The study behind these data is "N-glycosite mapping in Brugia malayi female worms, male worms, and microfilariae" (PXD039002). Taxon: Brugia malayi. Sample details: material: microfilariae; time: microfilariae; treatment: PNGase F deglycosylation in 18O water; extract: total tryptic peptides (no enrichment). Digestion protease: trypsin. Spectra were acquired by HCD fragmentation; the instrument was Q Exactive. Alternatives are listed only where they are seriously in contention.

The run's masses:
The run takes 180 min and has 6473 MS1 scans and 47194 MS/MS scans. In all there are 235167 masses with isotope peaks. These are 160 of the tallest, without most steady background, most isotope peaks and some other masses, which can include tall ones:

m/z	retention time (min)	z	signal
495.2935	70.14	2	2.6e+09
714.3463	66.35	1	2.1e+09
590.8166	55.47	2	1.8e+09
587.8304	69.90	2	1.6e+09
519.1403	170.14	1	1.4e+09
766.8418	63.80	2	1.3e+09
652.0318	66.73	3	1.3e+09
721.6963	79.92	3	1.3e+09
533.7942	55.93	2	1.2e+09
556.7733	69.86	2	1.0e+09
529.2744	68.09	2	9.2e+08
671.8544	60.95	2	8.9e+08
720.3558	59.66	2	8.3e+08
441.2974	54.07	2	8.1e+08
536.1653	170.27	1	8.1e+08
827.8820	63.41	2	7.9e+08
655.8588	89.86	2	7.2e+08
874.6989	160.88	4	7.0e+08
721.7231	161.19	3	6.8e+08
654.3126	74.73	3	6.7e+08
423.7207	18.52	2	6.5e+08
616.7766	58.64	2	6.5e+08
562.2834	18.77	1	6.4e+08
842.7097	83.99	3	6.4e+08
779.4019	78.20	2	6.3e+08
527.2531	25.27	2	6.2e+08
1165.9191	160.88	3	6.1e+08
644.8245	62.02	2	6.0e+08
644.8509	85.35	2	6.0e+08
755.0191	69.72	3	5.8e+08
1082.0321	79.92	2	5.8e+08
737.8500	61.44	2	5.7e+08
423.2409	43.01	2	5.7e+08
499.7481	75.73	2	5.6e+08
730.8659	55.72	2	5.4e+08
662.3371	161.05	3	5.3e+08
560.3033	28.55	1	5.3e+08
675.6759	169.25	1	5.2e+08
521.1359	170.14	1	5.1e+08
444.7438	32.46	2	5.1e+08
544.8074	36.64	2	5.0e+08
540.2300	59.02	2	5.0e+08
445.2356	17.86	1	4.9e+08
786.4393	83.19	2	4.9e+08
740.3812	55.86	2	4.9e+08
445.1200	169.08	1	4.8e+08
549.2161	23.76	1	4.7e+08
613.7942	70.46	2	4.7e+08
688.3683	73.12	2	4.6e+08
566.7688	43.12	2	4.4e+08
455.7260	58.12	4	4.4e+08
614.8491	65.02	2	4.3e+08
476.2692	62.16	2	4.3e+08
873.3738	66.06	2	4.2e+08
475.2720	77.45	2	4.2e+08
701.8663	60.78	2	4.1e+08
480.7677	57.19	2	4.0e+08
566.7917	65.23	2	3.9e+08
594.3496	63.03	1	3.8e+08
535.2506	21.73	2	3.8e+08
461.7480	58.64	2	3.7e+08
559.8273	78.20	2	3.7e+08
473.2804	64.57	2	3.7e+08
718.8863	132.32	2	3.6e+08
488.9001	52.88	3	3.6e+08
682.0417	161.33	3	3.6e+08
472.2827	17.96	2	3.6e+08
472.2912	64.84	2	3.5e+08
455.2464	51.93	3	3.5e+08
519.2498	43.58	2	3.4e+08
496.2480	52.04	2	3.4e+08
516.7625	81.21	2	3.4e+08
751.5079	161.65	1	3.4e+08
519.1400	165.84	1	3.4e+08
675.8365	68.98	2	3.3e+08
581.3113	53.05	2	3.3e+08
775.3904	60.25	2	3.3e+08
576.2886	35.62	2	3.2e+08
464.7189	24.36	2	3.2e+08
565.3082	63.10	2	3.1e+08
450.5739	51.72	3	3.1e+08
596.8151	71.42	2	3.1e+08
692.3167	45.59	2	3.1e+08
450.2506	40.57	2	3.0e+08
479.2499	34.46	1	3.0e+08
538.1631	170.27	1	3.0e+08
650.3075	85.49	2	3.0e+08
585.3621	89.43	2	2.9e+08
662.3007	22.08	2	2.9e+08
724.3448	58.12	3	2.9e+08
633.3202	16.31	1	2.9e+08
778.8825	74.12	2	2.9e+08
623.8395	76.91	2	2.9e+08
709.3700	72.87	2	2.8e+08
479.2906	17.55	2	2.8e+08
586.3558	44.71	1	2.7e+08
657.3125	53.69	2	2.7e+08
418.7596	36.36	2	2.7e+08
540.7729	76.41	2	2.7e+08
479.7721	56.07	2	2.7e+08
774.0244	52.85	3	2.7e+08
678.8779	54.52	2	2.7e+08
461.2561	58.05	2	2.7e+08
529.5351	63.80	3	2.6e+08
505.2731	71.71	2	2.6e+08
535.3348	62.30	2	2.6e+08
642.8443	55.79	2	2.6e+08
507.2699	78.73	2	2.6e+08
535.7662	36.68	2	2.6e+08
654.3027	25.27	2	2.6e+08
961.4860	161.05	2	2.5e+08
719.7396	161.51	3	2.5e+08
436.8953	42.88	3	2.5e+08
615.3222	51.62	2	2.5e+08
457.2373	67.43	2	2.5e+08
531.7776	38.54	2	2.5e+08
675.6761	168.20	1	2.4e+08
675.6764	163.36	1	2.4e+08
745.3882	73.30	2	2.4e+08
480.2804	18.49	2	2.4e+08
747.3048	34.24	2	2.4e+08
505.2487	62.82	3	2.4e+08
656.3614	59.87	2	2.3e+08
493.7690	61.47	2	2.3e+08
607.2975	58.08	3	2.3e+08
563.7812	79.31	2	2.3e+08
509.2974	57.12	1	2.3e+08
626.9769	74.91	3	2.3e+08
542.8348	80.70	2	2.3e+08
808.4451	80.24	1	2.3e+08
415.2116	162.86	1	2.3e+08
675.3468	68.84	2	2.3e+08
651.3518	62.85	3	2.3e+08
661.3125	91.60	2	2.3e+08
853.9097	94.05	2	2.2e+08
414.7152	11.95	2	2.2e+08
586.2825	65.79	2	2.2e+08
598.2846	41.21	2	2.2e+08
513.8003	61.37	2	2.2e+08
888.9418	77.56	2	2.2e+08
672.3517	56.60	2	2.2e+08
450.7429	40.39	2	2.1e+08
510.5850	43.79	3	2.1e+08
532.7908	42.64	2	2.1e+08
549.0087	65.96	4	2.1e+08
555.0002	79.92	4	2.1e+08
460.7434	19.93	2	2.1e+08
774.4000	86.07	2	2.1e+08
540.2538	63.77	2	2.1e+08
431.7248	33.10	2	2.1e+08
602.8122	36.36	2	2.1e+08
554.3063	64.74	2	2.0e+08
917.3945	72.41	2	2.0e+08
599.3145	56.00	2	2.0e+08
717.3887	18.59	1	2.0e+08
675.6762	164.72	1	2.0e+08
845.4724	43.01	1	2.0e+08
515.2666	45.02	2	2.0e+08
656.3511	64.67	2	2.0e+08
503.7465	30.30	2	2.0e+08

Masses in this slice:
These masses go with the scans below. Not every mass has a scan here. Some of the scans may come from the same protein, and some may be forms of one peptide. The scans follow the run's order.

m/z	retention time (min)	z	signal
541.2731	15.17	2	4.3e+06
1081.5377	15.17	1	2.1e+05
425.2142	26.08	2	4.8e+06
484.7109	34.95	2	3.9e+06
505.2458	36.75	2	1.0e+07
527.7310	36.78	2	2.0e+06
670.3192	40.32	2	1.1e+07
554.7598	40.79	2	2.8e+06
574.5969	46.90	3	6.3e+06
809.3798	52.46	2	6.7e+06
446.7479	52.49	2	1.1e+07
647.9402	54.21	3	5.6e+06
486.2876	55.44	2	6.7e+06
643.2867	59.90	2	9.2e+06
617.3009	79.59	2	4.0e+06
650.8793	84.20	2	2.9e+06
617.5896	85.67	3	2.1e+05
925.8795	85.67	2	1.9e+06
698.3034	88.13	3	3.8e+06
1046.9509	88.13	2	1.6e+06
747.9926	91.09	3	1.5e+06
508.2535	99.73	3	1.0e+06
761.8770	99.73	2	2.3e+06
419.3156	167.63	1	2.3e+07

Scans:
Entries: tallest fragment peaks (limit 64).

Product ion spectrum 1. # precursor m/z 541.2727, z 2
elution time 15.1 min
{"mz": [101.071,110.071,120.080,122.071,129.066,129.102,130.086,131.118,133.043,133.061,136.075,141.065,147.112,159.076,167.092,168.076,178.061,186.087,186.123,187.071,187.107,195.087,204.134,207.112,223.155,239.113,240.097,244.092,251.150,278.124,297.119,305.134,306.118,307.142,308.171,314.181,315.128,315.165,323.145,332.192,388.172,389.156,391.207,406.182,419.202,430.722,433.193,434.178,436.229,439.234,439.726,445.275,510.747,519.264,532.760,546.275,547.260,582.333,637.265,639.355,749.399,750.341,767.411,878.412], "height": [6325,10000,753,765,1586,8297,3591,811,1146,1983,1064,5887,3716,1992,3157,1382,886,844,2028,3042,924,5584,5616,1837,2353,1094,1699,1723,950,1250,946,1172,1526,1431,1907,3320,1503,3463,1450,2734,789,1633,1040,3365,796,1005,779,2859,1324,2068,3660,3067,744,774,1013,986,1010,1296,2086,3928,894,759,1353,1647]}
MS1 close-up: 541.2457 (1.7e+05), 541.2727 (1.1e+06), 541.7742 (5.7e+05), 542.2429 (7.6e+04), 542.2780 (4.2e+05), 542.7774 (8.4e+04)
Assignments:
147.112: y1
204.134: y2
332.192: y3
445.275: y4
582.333: y5
639.355: y6
767.411: y7
187.071: b2
315.128: b3
637.265: b6
878.412: b8
129.102: y1-H2O
130.086: y1-NH3
186.123: y2-H2O
187.107: y2-NH3
314.181: y3-H2O
315.165: y3-NH3
439.726: y8-NH3²⁺
297.119: b3-H2O
159.076: a2
532.760: p-NH3²⁺
167.092: internal-GH-CO
186.087: internal-QG
195.087: internal-GH
223.155: internal-HI-CO
244.092: internal-DQ
251.150: internal-HI
308.171: internal-GHI
323.145: internal-QGH
436.229: internal-QGHI
101.071: Imm-Q
110.071: Imm-H
Putative peptide: ADQQGHIQGK (confidence 0.99)

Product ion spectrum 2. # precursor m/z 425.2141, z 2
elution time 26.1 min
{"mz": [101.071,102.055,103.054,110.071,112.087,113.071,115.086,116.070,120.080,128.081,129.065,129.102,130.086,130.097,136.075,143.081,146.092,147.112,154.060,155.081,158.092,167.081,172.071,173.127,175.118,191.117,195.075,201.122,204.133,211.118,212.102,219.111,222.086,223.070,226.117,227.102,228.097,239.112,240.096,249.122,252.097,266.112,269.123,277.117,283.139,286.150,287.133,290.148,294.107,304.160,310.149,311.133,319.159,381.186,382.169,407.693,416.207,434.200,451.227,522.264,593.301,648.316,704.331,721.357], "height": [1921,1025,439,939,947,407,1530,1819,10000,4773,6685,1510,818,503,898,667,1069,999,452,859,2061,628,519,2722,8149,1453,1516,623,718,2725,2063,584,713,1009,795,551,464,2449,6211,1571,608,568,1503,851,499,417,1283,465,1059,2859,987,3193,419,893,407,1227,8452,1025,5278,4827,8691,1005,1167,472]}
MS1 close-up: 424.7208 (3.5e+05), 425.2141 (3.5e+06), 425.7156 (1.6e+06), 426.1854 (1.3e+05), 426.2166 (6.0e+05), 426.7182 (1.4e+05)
Assignments:
175.118: y1
304.160: y2
451.227: y3
522.264: y4
593.301: y5
721.357: y6
158.092: y1-NH3
286.150: y2-H2O
287.133: y2-NH3
434.200: y3-NH3
704.331: y6-NH3
239.112: b2-H2O
240.096: b2-NH3
310.149: b3-H2O
311.133: b3-NH3
381.186: b4-H2O
382.169: b4-NH3
101.071: a1
416.207: p-H2O²⁺
115.086: internal-AA-CO
143.081: internal-AA
191.117: internal-AF-CO
219.111: internal-AF
249.122: internal-FE-CO
277.117: internal-FE
290.148: internal-AAF
102.055: Imm-E
112.087: Imm-R-NH3
120.080: Imm-F
Putative peptide: QQAAFER (confidence 0.99)

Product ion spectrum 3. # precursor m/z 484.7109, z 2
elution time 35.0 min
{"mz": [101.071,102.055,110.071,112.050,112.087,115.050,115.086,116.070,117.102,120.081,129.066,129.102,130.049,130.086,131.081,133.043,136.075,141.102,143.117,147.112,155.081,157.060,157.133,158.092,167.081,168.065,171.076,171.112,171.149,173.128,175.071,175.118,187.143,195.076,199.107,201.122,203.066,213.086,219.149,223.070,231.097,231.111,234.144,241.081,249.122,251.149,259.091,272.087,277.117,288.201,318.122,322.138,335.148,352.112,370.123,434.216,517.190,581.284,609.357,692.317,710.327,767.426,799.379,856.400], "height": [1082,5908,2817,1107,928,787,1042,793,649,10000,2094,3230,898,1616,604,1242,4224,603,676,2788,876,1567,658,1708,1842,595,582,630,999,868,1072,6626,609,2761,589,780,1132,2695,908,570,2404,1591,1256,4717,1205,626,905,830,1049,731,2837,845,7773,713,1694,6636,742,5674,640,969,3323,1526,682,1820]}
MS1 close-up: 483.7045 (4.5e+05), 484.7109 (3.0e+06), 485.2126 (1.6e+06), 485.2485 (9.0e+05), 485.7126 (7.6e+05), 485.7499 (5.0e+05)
Assignments:
175.118: y1
335.148: y2
434.216: y3
581.284: y4
710.327: y5
259.091: b2
158.092: y1-NH3
318.122: y2-NH3
692.317: y5-H2O
241.081: b2-H2O
370.123: b3-H2O
517.190: b4-H2O
102.055: a1
231.097: a2
249.122: internal-EF-CO
277.117: internal-EF
112.087: Imm-R-NH3
120.081: Imm-F
133.043: Imm-C(cam)
Putative peptide: EEEFVC[Carbamidomethyl]R (confidence 0.99)

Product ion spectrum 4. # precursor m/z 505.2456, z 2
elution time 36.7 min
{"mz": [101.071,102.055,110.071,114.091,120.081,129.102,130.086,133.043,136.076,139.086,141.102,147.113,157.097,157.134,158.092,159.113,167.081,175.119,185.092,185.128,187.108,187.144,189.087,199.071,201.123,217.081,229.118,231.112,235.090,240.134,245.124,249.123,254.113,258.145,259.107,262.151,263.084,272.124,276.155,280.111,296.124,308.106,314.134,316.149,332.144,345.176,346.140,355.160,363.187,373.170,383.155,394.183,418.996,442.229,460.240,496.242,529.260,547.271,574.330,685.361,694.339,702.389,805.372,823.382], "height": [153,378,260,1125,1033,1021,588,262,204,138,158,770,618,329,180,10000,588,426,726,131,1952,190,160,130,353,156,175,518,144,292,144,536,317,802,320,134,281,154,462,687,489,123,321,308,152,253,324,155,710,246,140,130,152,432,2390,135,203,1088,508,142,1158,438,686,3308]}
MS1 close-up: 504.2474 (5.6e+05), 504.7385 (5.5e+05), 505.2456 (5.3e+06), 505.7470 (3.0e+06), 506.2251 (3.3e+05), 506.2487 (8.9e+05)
Assignments:
147.113: y1
276.155: y2
363.187: y3
460.240: y4
547.271: y5
694.339: y6
823.382: y7
187.108: b2
316.149: b3
129.102: y1-H2O
130.086: y1-NH3
258.145: y2-H2O
345.176: y3-H2O
442.229: y4-H2O
529.260: y5-H2O
805.372: y7-H2O
159.113: a2
496.242: p-H2O²⁺
157.097: internal-SP-CO
167.081: internal-SP-H2O
185.092: internal-SP
189.087: internal-SE-CO
199.071: internal-SE-H2O
201.123: internal-VE-CO
217.081: internal-SE
229.118: internal-VE
254.113: internal-SPS-H2O
272.124: internal-SPS
296.124: internal-PSE-H2O
314.134: internal-PSE
102.055: Imm-E
120.081: Imm-F
Putative peptide: SVEFSPSEK (confidence 0.99)

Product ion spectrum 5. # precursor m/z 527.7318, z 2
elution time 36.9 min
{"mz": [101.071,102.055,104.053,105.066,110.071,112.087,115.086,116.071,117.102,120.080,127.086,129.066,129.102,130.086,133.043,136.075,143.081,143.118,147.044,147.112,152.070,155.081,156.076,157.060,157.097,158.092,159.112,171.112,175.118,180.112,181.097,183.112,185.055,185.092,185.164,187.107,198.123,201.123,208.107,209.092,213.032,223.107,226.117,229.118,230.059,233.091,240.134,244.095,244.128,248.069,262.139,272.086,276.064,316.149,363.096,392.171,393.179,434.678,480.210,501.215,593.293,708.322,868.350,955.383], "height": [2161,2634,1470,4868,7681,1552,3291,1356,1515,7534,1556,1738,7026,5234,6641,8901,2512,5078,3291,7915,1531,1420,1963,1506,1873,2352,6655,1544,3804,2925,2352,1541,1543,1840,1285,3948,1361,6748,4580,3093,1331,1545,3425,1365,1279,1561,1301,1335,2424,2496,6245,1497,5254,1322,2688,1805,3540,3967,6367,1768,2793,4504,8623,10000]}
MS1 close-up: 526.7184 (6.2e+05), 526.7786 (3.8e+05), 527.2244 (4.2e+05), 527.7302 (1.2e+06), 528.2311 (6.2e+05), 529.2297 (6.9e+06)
Assignments:
147.112: y1
262.139: y2
393.179: y3
480.210: y4
593.293: y5
708.322: y6
868.350: y7
434.678: y7²⁺
955.383: y8
187.107: b2
129.102: y1-H2O
130.086: y1-NH3
244.128: y2-H2O
159.112: a2
316.149: internal-DIS
363.096: internal-SC[Carbamidomethyl]D
104.053: Imm-M
133.043: Imm-C(cam)
Putative peptide: VSC[Carbamidomethyl]DISMDK (confidence 0.99)

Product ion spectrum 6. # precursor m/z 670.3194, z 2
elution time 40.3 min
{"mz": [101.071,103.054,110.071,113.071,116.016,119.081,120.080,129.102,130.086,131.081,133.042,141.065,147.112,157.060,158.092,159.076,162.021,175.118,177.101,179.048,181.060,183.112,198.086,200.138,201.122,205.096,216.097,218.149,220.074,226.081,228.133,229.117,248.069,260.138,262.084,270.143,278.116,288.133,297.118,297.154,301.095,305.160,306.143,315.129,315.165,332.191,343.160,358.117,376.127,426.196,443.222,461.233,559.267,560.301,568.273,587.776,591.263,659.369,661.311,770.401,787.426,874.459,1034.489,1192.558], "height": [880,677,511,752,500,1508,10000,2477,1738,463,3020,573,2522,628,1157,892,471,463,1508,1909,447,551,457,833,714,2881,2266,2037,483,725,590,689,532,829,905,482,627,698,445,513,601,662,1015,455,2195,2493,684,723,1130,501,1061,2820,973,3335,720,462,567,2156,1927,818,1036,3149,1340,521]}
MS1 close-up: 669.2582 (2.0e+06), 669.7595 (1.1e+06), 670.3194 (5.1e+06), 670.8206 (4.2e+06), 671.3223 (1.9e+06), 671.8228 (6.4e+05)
Assignments:
147.112: y1
218.149: y2
332.191: y3
461.233: y4
560.301: y5
659.369: y6
787.426: y7
874.459: y8
1034.489: y9
568.273: y10²⁺
1192.558: y11
205.096: b2
306.143: b3
129.102: y1-H2O
130.086: y1-NH3
200.138: y2-H2O
201.122: y2-NH3
315.165: y3-NH3
443.222: y4-H2O
770.401: y7-NH3
559.267: y10-H2O²⁺
587.776: y11-H2O²⁺
288.133: b3-H2O
177.101: a2
661.311: p-H2O²⁺
131.081: internal-GT-CO
141.065: internal-GT-H2O
159.076: internal-GT
198.086: internal-SQ-H2O
216.097: internal-SQ
220.074: internal-C[Carbamidomethyl]S-CO
228.133: internal-QV
229.117: internal-VE
248.069: internal-C[Carbamidomethyl]S
262.084: internal-TC[Carbamidomethyl]
297.118: internal-ENA-H2O
315.129: internal-ENA
343.160: internal-VEN
358.117: internal-C[Carbamidomethyl]SQ-H2O
376.127: internal-C[Carbamidomethyl]SQ
101.071: Imm-Q
120.080: Imm-F
133.042: Imm-C(cam)
Putative peptide: FGTC[Carbamidomethyl]SQVVENAK (confidence 0.99)

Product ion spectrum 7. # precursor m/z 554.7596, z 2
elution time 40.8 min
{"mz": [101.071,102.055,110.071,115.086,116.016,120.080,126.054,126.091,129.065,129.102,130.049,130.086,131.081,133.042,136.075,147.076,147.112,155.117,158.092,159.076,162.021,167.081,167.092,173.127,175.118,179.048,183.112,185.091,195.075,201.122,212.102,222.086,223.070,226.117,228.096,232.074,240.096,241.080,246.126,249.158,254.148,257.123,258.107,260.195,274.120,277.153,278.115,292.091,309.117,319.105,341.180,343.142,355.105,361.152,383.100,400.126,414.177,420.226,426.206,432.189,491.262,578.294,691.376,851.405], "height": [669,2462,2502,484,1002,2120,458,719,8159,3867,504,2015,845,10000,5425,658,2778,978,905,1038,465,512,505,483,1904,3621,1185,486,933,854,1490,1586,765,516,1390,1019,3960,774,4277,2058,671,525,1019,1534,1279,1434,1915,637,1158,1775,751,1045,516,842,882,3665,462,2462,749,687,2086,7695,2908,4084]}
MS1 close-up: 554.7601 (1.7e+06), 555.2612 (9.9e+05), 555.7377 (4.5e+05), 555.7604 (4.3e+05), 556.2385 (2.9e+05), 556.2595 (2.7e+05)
Assignments:
147.112: y1
260.195: y2
420.226: y3
491.262: y4
578.294: y5
691.376: y6
851.405: y7
426.206: y7²⁺
258.107: b2
129.102: y1-H2O
130.086: y1-NH3
240.096: b2-H2O
241.080: b2-NH3
400.126: b3-H2O
102.055: a1
319.105: internal-SAC[Carbamidomethyl]
343.142: internal-C[Carbamidomethyl]LS-H2O
361.152: internal-C[Carbamidomethyl]LS
432.189: internal-C[Carbamidomethyl]LSA
101.071: Imm-Q
133.042: Imm-C(cam)
Putative peptide: EQC[Carbamidomethyl]LSAC[Carbamidomethyl]LK (confidence 0.99)

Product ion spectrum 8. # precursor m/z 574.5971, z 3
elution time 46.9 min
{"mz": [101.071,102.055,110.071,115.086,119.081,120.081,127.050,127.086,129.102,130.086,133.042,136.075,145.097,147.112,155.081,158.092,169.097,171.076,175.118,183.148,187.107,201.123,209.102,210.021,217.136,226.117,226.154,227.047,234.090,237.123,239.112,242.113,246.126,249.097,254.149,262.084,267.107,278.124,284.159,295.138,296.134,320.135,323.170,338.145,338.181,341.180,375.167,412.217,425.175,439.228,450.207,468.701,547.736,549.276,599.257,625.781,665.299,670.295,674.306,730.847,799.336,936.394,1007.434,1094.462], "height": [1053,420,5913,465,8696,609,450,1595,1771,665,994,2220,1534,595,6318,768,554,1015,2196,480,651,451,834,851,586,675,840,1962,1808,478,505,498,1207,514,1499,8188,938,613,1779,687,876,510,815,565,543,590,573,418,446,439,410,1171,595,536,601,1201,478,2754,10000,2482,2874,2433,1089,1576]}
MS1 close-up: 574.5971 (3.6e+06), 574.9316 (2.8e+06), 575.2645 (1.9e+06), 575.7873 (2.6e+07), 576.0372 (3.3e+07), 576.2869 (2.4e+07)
Assignments:
175.118: y1
338.181: y2
439.228: y3
599.257: y4
670.295: y5
799.336: y6
936.394: y7
468.701: y7²⁺
1007.434: y8
1094.462: y9
547.736: y9²⁺
625.781: y11²⁺
674.306: y12²⁺
730.847: y13²⁺
262.084: b2
375.167: b3
158.092: y1-NH3
665.299: y12-H2O²⁺
234.090: a2
127.086: internal-PG-CO
155.081: internal-PG
169.097: internal-VS-H2O
187.107: internal-VS
209.102: internal-AH
239.112: internal-HE-CO
249.097: internal-HE-H2O
254.149: internal-PGV
267.107: internal-HE
278.124: internal-SAH-H2O
296.134: internal-SAH
320.135: internal-AHE-H2O
338.145: internal-AHE
341.180: internal-PGVS
412.217: internal-PGVSA
425.175: internal-SAHE
549.276: internal-PGVSAH
102.055: Imm-E
110.071: Imm-H
133.042: Imm-C(cam)
136.075: Imm-Y
Putative peptide: TC[Carbamidomethyl]IPGVSAHEAC[Carbamidomethyl]TYR (confidence 0.99)

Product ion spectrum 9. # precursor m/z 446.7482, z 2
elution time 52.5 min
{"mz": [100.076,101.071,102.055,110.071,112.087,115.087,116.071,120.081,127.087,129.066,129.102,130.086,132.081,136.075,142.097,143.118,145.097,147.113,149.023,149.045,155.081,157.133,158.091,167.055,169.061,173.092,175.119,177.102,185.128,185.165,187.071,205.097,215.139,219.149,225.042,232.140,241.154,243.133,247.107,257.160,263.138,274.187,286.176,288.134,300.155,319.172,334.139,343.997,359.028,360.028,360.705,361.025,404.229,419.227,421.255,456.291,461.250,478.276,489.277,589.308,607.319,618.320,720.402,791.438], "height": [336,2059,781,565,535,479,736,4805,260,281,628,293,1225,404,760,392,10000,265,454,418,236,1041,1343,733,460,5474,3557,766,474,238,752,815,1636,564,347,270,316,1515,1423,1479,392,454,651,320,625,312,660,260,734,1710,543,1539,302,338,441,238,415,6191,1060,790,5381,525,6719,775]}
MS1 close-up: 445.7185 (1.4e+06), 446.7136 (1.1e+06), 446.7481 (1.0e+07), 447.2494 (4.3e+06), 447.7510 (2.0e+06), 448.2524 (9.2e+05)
Assignments:
175.119: y1
274.187: y2
421.255: y3
478.276: y4
607.319: y5
720.402: y6
360.705: y6²⁺
791.438: y7
173.092: b2
286.176: b3
158.091: y1-NH3
257.160: y2-NH3
404.229: y3-NH3
461.250: y4-NH3
589.308: y5-H2O
155.081: b2-H2O
145.097: a2
157.133: internal-AL-CO
169.061: internal-EG-H2O
177.102: internal-GF-CO
185.128: internal-AL
187.071: internal-EG
205.097: internal-GF
215.139: internal-LE-CO
243.133: internal-LE
300.155: internal-LEG
334.139: internal-EGF
102.055: Imm-E
112.087: Imm-R-NH3
120.081: Imm-F
Putative peptide: TALEGFVR (confidence 0.99)

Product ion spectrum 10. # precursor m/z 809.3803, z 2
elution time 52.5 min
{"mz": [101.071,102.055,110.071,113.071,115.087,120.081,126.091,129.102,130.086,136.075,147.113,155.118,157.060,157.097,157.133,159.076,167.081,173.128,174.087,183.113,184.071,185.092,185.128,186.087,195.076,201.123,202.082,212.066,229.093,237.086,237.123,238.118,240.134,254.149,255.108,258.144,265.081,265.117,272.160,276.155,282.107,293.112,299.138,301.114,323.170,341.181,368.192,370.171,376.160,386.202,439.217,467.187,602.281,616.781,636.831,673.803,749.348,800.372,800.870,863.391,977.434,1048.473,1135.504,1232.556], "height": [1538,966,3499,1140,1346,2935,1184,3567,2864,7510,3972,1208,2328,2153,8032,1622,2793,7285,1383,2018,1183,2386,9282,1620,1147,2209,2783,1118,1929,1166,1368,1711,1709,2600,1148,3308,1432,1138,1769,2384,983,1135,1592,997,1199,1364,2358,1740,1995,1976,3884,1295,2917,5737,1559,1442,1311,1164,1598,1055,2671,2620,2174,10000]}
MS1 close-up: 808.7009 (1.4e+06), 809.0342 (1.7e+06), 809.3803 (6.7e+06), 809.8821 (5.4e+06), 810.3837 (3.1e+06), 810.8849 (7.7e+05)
Assignments:
147.113: y1
276.155: y2
439.217: y3
602.281: y4
749.348: y5
863.391: y6
977.434: y7
1048.473: y8
1135.504: y9
1232.556: y10
616.781: y10²⁺
673.803: y11²⁺
185.128: b2
272.160: b3
386.202: b4
129.102: y1-H2O
130.086: y1-NH3
258.144: y2-H2O
254.149: b3-H2O
368.192: b4-H2O
157.133: a2
800.372: p-H2O²⁺
800.870: p-NH3²⁺
157.097: internal-PS-CO
159.076: internal-AS
167.081: internal-PS-H2O
174.087: internal-SN-CO
184.071: internal-SN-H2O
185.092: internal-PS
186.087: internal-AN
202.082: internal-SN
229.093: internal-NN
265.117: internal-YE-CO
293.112: internal-YE
370.171: internal-ASNP
376.160: internal-NNF
102.055: Imm-E
120.081: Imm-F
136.075: Imm-Y
Putative peptide: LASNPSANNFYYEK (confidence 0.99)

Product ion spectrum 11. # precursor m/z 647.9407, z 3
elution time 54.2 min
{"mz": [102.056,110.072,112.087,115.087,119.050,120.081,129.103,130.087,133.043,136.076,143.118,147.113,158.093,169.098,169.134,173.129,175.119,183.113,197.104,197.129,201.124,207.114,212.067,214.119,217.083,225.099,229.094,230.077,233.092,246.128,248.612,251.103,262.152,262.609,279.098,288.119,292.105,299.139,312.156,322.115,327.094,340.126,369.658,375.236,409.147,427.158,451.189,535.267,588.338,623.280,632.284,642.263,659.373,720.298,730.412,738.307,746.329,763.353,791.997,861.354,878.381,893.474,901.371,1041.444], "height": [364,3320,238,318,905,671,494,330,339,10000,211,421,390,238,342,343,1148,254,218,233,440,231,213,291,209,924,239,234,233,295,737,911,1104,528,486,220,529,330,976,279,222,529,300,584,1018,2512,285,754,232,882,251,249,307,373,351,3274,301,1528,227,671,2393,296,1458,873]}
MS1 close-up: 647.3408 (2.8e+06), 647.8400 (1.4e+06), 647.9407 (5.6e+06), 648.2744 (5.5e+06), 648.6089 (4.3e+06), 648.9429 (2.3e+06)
Assignments:
175.119: y1
262.152: y2
375.236: y3
535.267: y4
763.353: y6
878.381: y7
1041.444: y8
225.099: b2
340.126: b3
427.158: b4
262.609: b5²⁺
623.280: b6
738.307: b7
369.658: b7²⁺
901.371: b8
451.189: b8²⁺
158.093: y1-NH3
632.284: y5-NH3
746.329: y6-NH3
861.354: y7-NH3
322.115: b3-H2O
409.147: b4-H2O
720.298: b7-H2O
197.104: a2
642.263: p-NH3³⁺
169.134: internal-PV-CO
173.129: internal-LS-CO
183.113: internal-LS-H2O
197.129: internal-PV
201.124: internal-LS
229.094: internal-NN
230.077: internal-DN
251.103: internal-DY-CO
279.098: internal-DY
312.156: internal-PVD
110.072: Imm-H
112.087: Imm-R-NH3
133.043: Imm-C(cam)
136.076: Imm-Y
Putative peptide: HSDSPVDYYDNNC[Carbamidomethyl]LSR (confidence 0.99)

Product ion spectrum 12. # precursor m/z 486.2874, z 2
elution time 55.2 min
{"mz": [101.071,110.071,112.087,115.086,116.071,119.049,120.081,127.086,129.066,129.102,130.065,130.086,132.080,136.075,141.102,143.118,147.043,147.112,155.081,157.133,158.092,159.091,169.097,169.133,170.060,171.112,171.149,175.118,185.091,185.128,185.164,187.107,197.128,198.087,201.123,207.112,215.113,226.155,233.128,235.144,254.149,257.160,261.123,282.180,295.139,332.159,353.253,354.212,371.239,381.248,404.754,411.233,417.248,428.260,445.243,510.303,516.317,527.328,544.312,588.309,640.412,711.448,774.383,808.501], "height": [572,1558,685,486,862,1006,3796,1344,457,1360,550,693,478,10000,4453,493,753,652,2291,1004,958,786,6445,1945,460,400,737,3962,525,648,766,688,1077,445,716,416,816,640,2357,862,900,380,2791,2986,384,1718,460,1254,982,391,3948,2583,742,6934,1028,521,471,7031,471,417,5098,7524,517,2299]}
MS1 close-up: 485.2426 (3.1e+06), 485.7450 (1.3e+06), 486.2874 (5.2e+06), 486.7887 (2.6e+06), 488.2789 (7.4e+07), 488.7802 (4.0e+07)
Assignments:
175.118: y1
371.239: y3
428.260: y4
527.328: y5
640.412: y6
711.448: y7
808.501: y8
404.754: y8²⁺
261.123: b2
332.159: b3
445.243: b4
544.312: b5
158.092: y1-NH3
257.160: y2-NH3
354.212: y3-NH3
411.233: y4-NH3
510.303: y5-NH3
233.128: a2
417.248: a4
516.317: a5
127.086: internal-GP-CO
141.102: internal-PA-CO
155.081: internal-GP
157.133: internal-AL-CO
169.097: internal-PA
169.133: internal-PV-CO
185.128: internal-AL
197.128: internal-PV
254.149: internal-VGP
282.180: internal-PAL
381.248: internal-PALV
112.087: Imm-R-NH3
136.075: Imm-Y
Putative peptide: YPALVGPVR (confidence 0.99)

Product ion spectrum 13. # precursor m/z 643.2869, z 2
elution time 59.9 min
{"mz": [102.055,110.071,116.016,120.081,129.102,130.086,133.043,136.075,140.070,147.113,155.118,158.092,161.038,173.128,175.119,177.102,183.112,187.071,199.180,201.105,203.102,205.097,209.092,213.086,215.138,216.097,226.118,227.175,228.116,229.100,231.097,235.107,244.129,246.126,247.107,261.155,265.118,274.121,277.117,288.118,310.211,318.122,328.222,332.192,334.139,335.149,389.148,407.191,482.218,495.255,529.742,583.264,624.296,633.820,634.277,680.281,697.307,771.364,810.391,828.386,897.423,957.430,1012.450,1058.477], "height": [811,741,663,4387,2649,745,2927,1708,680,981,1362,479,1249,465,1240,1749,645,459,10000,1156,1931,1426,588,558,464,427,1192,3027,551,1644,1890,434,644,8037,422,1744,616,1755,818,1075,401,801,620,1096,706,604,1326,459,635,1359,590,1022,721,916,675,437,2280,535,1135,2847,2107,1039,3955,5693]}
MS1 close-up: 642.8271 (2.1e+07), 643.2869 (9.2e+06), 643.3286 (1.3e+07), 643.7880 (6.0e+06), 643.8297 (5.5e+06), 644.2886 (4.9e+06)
Assignments:
175.119: y1
335.149: y2
482.218: y3
583.264: y4
697.307: y5
810.391: y6
897.423: y7
1012.450: y8
274.121: b2
389.148: b3
158.092: y1-NH3
318.122: y2-NH3
680.281: y5-NH3
133.043: a1
246.126: a2
634.277: p-H2O²⁺
120.081: Imm-F
Putative peptide: C[Carbamidomethyl]LDSLNTFC[Carbamidomethyl]R (confidence 0.99)
Probably mixed in: LITEGFEYANK, charge 2, m/z 642.83; its peaks: y1 147.113, b2 227.175, y2 261.155, b3 328.222, y3 332.192, y4 495.255, y5 624.296, y6 771.364, y7 828.386, y8 957.430, y9 1058.477

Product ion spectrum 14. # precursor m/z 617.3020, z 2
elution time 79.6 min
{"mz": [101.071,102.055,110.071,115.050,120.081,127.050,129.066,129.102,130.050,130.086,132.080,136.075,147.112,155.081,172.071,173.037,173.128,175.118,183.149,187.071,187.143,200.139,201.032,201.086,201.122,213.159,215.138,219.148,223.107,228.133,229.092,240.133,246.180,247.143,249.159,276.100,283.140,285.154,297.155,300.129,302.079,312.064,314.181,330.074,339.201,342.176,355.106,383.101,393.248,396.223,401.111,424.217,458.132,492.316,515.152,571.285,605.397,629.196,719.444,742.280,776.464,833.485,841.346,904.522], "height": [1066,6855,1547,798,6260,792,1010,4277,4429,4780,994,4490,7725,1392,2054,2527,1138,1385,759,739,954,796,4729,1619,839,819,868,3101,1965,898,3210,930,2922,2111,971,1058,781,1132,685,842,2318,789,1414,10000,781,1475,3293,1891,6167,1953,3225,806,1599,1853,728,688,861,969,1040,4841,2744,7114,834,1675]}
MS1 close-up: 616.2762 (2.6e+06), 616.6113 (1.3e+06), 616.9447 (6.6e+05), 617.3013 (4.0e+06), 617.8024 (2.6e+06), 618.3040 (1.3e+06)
Assignments:
147.112: y1
246.180: y2
393.248: y3
492.316: y4
605.397: y5
719.444: y6
776.464: y7
833.485: y8
904.522: y9
201.032: b2
330.074: b3
401.111: b4
458.132: b5
515.152: b6
629.196: b7
742.280: b8
841.346: b9
129.102: y1-H2O
130.086: y1-NH3
312.064: b3-H2O
383.101: b4-H2O
173.037: a2
302.079: a3
101.071: internal-AG-CO
115.050: internal-GG
129.066: internal-AG
172.071: internal-GN
187.071: internal-GE
200.139: internal-NL-CO
201.086: internal-EA
213.159: internal-LV
219.148: internal-VF-CO
228.133: internal-NL
229.092: internal-GGN
247.143: internal-VF
285.154: internal-GNL
300.129: internal-AGGN
342.176: internal-GGNL
102.055: Imm-E
120.081: Imm-F
Putative peptide: C[Pyro-carbamidomethyl]GEAGGNLVFVK (confidence 0.75)

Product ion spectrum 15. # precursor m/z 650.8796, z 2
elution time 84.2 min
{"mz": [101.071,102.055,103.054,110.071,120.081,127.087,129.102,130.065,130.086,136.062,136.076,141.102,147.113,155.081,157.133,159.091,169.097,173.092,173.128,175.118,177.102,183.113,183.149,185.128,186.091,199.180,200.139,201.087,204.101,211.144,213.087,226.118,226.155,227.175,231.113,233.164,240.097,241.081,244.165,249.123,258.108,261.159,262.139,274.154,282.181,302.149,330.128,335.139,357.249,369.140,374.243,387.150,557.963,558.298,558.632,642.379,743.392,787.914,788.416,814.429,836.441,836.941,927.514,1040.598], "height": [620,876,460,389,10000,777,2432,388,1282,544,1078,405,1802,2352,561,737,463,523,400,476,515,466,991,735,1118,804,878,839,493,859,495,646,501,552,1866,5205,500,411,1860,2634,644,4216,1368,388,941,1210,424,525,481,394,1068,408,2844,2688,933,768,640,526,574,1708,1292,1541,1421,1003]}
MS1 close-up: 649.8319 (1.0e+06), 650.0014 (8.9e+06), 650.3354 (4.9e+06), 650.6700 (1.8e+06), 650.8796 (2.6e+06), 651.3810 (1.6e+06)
Assignments:
147.113: y1
244.165: y2
357.249: y3
743.392: y6
814.429: y7
927.514: y8
1040.598: y9
261.159: b2
374.243: b3
129.102: y1-H2O
130.086: y1-NH3
226.155: y2-H2O
233.164: a2
330.128: internal-AEE
369.140: internal-EEQ-H2O
387.150: internal-EEQ
101.071: Imm-Q
102.055: Imm-E
120.081: Imm-F
Putative peptide: IFILAEEQLPK (confidence 0.99)

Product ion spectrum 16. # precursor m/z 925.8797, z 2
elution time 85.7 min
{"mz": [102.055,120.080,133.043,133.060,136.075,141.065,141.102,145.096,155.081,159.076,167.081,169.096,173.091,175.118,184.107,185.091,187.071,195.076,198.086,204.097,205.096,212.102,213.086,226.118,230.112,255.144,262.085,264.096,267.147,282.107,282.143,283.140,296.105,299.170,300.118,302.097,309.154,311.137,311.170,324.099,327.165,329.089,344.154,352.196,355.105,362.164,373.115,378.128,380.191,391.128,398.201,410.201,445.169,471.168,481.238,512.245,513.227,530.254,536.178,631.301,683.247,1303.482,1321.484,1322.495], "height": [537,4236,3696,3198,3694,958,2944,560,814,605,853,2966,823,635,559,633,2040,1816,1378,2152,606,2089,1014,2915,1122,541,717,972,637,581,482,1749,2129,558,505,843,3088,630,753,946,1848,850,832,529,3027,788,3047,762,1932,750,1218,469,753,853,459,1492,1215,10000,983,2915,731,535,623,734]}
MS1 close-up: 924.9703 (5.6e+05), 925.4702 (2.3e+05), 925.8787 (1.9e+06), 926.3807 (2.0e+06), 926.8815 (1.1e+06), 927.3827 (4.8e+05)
Assignments:
133.060: y1
204.097: y2
362.164: y4
530.254: y6
631.301: y7
391.128: b3
187.071: y2-NH3
344.154: y4-H2O
512.245: y6-H2O
513.227: y6-NH3
213.086: b2-H2O
373.115: b3-H2O
536.178: b4-H2O
683.247: b5-H2O
1303.482: b11-H2O
102.055: a1
141.065: internal-GT-H2O
141.102: internal-PA-CO
145.096: internal-AT-CO
155.081: internal-AT-H2O
159.076: internal-GT
169.096: internal-PA
173.091: internal-AT
212.102: internal-AGT-H2O
226.118: internal-PAG
230.112: internal-AGT
262.085: internal-TC[Carbamidomethyl]
283.140: internal-YF-CO
296.105: internal-C[Carbamidomethyl]Y-CO
302.097: internal-DDA
311.137: internal-YF
324.099: internal-C[Carbamidomethyl]Y
327.165: internal-TPAG
378.128: internal-FDD
398.201: internal-PAGTA
471.168: internal-C[Carbamidomethyl]YF
120.080: Imm-F
133.043: Imm-C(cam)
136.075: Imm-Y
Putative peptide: ETC[Carbamidomethyl]YFFDDAATPAGTAN (confidence 0.90)

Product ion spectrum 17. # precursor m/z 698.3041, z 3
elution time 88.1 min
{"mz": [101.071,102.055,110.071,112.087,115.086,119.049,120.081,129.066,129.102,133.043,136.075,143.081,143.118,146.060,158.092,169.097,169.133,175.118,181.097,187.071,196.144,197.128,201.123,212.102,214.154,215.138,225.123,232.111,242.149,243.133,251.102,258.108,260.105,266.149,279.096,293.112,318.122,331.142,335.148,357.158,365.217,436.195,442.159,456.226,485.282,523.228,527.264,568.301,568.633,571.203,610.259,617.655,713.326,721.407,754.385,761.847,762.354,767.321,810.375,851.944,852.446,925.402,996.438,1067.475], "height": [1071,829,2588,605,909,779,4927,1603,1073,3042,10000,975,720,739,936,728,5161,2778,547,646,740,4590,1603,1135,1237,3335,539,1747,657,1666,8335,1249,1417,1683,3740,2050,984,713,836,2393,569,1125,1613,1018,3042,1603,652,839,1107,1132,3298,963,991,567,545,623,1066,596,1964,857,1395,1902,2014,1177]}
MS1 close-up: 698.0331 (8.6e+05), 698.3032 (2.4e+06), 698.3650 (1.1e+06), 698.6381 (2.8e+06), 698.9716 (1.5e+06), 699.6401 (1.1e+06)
Assignments:
175.118: y1
335.148: y2
436.195: y3
523.228: y4
610.259: y5
810.375: y7
925.402: y8
996.438: y9
1067.475: y10
713.326: y13²⁺
761.847: y14²⁺
279.096: b2
442.159: b3
571.203: b4
767.321: b6
158.092: y1-NH3
318.122: y2-NH3
251.102: a2
115.086: internal-AA-CO
143.081: internal-AA
169.133: internal-PV-CO
187.071: internal-AD
197.128: internal-PV
201.123: internal-LS
232.111: internal-VC[Carbamidomethyl]-CO
242.149: internal-VAA
258.108: internal-AAD
260.105: internal-VC[Carbamidomethyl]
293.112: internal-YE
331.142: internal-C[Carbamidomethyl]VA
357.158: internal-PVC[Carbamidomethyl]
456.226: internal-PVC[Carbamidomethyl]V
527.264: internal-PVC[Carbamidomethyl]VA
102.055: Imm-E
112.087: Imm-R-NH3
133.043: Imm-C(cam)
136.075: Imm-Y
762.354: y14²⁺ isotope
Putative peptide: DYYEPVC[Carbamidomethyl]VAADLSSSTC[Carbamidomethyl]R (confidence 0.99)

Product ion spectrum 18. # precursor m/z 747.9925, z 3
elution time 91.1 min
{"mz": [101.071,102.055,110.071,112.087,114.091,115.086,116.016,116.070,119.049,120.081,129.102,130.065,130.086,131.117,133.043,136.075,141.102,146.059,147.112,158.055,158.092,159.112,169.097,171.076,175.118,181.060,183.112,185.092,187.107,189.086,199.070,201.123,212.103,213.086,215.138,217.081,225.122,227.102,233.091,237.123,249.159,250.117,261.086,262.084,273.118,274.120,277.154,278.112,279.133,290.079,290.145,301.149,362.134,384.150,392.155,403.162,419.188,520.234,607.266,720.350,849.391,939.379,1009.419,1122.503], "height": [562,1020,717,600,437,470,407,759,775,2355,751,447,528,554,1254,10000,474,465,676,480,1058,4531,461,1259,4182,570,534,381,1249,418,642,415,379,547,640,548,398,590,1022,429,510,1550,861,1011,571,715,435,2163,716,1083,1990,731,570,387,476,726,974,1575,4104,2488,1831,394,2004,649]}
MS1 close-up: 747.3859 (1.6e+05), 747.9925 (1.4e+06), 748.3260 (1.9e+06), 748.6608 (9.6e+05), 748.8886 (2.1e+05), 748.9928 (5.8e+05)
Assignments:
175.118: y1
290.145: y2
419.188: y3
520.234: y4
607.266: y5
720.350: y6
849.391: y7
1009.419: y8
1122.503: y9
187.107: b2
301.149: b3
158.092: y1-NH3
273.118: y2-NH3
169.097: b2-H2O
939.379: b8-H2O
159.112: a2
171.076: internal-ST-H2O
183.112: internal-LS-H2O
189.086: internal-ST
199.070: internal-DT-H2O
201.123: internal-LS
217.081: internal-DT
249.159: internal-YL-CO
250.117: internal-NY-CO
262.084: internal-C[Carbamidomethyl]E-CO
274.120: internal-LC[Carbamidomethyl]
277.154: internal-YL
278.112: internal-NY
290.079: internal-C[Carbamidomethyl]E
392.155: internal-NYN
403.162: internal-LC[Carbamidomethyl]E
102.055: Imm-E
112.087: Imm-R-NH3
133.043: Imm-C(cam)
136.075: Imm-Y
Putative peptide: SVNYNYDTYLC[Carbamidomethyl]ELSTEDR (confidence 0.99)

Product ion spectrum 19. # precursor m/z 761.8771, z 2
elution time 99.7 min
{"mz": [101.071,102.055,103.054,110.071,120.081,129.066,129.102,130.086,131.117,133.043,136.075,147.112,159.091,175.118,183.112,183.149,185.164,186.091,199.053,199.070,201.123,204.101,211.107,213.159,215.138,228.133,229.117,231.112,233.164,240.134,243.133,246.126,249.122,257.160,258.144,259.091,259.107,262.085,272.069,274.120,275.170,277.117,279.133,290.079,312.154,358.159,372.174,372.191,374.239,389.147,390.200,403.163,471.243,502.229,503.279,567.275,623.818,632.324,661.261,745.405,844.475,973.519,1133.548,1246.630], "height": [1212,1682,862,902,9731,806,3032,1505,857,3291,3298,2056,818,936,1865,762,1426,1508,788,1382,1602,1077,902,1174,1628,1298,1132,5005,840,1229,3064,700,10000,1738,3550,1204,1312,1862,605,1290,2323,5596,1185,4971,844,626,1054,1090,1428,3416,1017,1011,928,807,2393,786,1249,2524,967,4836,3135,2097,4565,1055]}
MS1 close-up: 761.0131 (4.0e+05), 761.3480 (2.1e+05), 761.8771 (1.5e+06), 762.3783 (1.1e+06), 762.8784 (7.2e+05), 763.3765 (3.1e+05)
Assignments:
147.112: y1
275.170: y2
374.239: y3
503.279: y4
632.324: y5
745.405: y6
844.475: y7
973.519: y8
1133.548: y9
567.275: y9²⁺
1246.630: y10
623.818: y10²⁺
277.117: b2
390.200: b3
129.102: y1-H2O
130.086: y1-NH3
257.160: y2-H2O
258.144: y2-NH3
259.107: b2-H2O
372.191: b3-H2O
661.261: b5-H2O
102.055: a1
249.122: a2
185.164: internal-VL-CO
201.123: internal-EV-CO
211.107: internal-EV-H2O
213.159: internal-VL
215.138: internal-LE-CO
228.133: internal-VQ
229.117: internal-EV
243.133: internal-LE
246.126: internal-IC[Carbamidomethyl]-CO
259.091: internal-EE
262.085: internal-C[Carbamidomethyl]E-CO
272.069: internal-C[Carbamidomethyl]E-H2O
274.120: internal-IC[Carbamidomethyl]
290.079: internal-C[Carbamidomethyl]E
358.159: internal-EEV
372.174: internal-LEE
389.147: internal-C[Carbamidomethyl]EV
403.163: internal-IC[Carbamidomethyl]E
471.243: internal-EVLE
502.229: internal-IC[Carbamidomethyl]EV
101.071: Imm-Q
120.081: Imm-F
133.043: Imm-C(cam)
Putative peptide: EFIC[Carbamidomethyl]EVLEEVQK (confidence 0.99)

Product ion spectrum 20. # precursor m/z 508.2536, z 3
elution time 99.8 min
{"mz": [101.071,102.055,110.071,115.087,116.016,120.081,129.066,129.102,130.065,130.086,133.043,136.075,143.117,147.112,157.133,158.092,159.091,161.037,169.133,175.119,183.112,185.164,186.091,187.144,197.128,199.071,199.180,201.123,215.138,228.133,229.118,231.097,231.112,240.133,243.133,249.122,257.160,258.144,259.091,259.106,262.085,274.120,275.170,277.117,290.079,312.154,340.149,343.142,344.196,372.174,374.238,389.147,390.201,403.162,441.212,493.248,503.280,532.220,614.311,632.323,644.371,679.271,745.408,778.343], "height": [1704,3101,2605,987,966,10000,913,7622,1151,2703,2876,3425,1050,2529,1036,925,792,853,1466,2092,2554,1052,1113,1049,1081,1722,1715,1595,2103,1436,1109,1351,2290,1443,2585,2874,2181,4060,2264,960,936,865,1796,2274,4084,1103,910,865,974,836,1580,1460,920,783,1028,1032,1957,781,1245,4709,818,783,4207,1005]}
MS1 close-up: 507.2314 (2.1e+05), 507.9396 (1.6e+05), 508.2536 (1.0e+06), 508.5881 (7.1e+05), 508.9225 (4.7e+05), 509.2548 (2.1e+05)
Same neutral mass as scan 19, in a different charge state and at about the same time. Shared peaks include scan 19's b2, b3, y1, y2, y3, y4, y5 and y6.
Assignments:
147.112: y1
275.170: y2
374.238: y3
503.280: y4
632.323: y5
745.408: y6
277.117: b2
390.201: b3
679.271: b5
778.343: b6
129.102: y1-H2O
130.086: y1-NH3
257.160: y2-H2O
258.144: y2-NH3
614.311: y5-H2O
259.106: b2-H2O
532.220: b4-H2O
102.055: a1
249.122: a2
372.174: internal-LEE
389.147: internal-C[Carbamidomethyl]EV
403.162: internal-IC[Carbamidomethyl]E
101.071: Imm-Q
120.081: Imm-F
133.043: Imm-C(cam)
Putative peptide: EFIC[Carbamidomethyl]EVLEEVQK (confidence 0.99)

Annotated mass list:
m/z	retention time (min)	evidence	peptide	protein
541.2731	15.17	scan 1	ADQQGHIQGK	bma-noah-2
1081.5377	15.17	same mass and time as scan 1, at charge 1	ADQQGHIQGK	bma-noah-2
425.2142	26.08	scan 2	QQAAFER	bma-noah-2
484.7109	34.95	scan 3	EEEFVC[Carbamidomethyl]R	bma-noah-2
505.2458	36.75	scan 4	SVEFSPSEK	bma-noah-2
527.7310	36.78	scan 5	VSC[Carbamidomethyl]DISMDK	bma-noah-2
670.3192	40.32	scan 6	FGTC[Carbamidomethyl]SQVVENAK	bma-noah-2
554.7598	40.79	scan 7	EQC[Carbamidomethyl]LSAC[Carbamidomethyl]LK	bma-noah-2
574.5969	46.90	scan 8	TC[Carbamidomethyl]IPGVSAHEAC[Carbamidomethyl]TYR	bma-noah-2
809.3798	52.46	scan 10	LASNPSANNFYYEK	bma-noah-2
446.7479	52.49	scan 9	TALEGFVR	bma-noah-2
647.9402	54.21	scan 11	HSDSPVDYYDNNC[Carbamidomethyl]LSR	bma-noah-2
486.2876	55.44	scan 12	YPALVGPVR	bma-noah-2
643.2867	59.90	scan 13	C[Carbamidomethyl]LDSLNTFC[Carbamidomethyl]R	bma-noah-2
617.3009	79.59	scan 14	C[Pyro-carbamidomethyl]GEAGGNLVFVK (uncertain)	bma-noah-2, if the peptide is right
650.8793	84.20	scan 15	IFILAEEQLPK	bma-yars-1
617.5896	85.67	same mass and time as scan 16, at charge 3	ETC[Carbamidomethyl]YFFDDAATPAGTAN	bma-noah-2
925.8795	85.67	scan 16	ETC[Carbamidomethyl]YFFDDAATPAGTAN	bma-noah-2
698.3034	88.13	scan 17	DYYEPVC[Carbamidomethyl]VAADLSSSTC[Carbamidomethyl]R	bma-noah-2
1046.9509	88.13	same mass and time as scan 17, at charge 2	DYYEPVC[Carbamidomethyl]VAADLSSSTC[Carbamidomethyl]R	bma-noah-2
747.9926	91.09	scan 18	SVNYNYDTYLC[Carbamidomethyl]ELSTEDR	bma-noah-2
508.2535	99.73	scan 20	EFIC[Carbamidomethyl]EVLEEVQK	bma-yars-1
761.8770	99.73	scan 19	EFIC[Carbamidomethyl]EVLEEVQK	bma-yars-1
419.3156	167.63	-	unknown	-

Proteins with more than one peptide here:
- Scans 1, 2, 3, 4, 5, 6, 7, 8, 9, 10, 11, 12, 13, 16, 17 and 18: 16 peptides of BMA-NOAH-2 (bma-noah-2, A0A0J9XW65). These scans cover residues 86-131, 141-148, 157-190, 199-214, 255-273, 286-320, 424-435, 485-493 and 590-598 of its 743 residues. Scan 14 may belong here too.
- Scans 15, 19 and 20: 2 peptides of Tyrosine--tRNA ligase (bma-yars-1, A0A0H5SN08). These scans cover residues 205-215 and 323-334 of its 709 residues.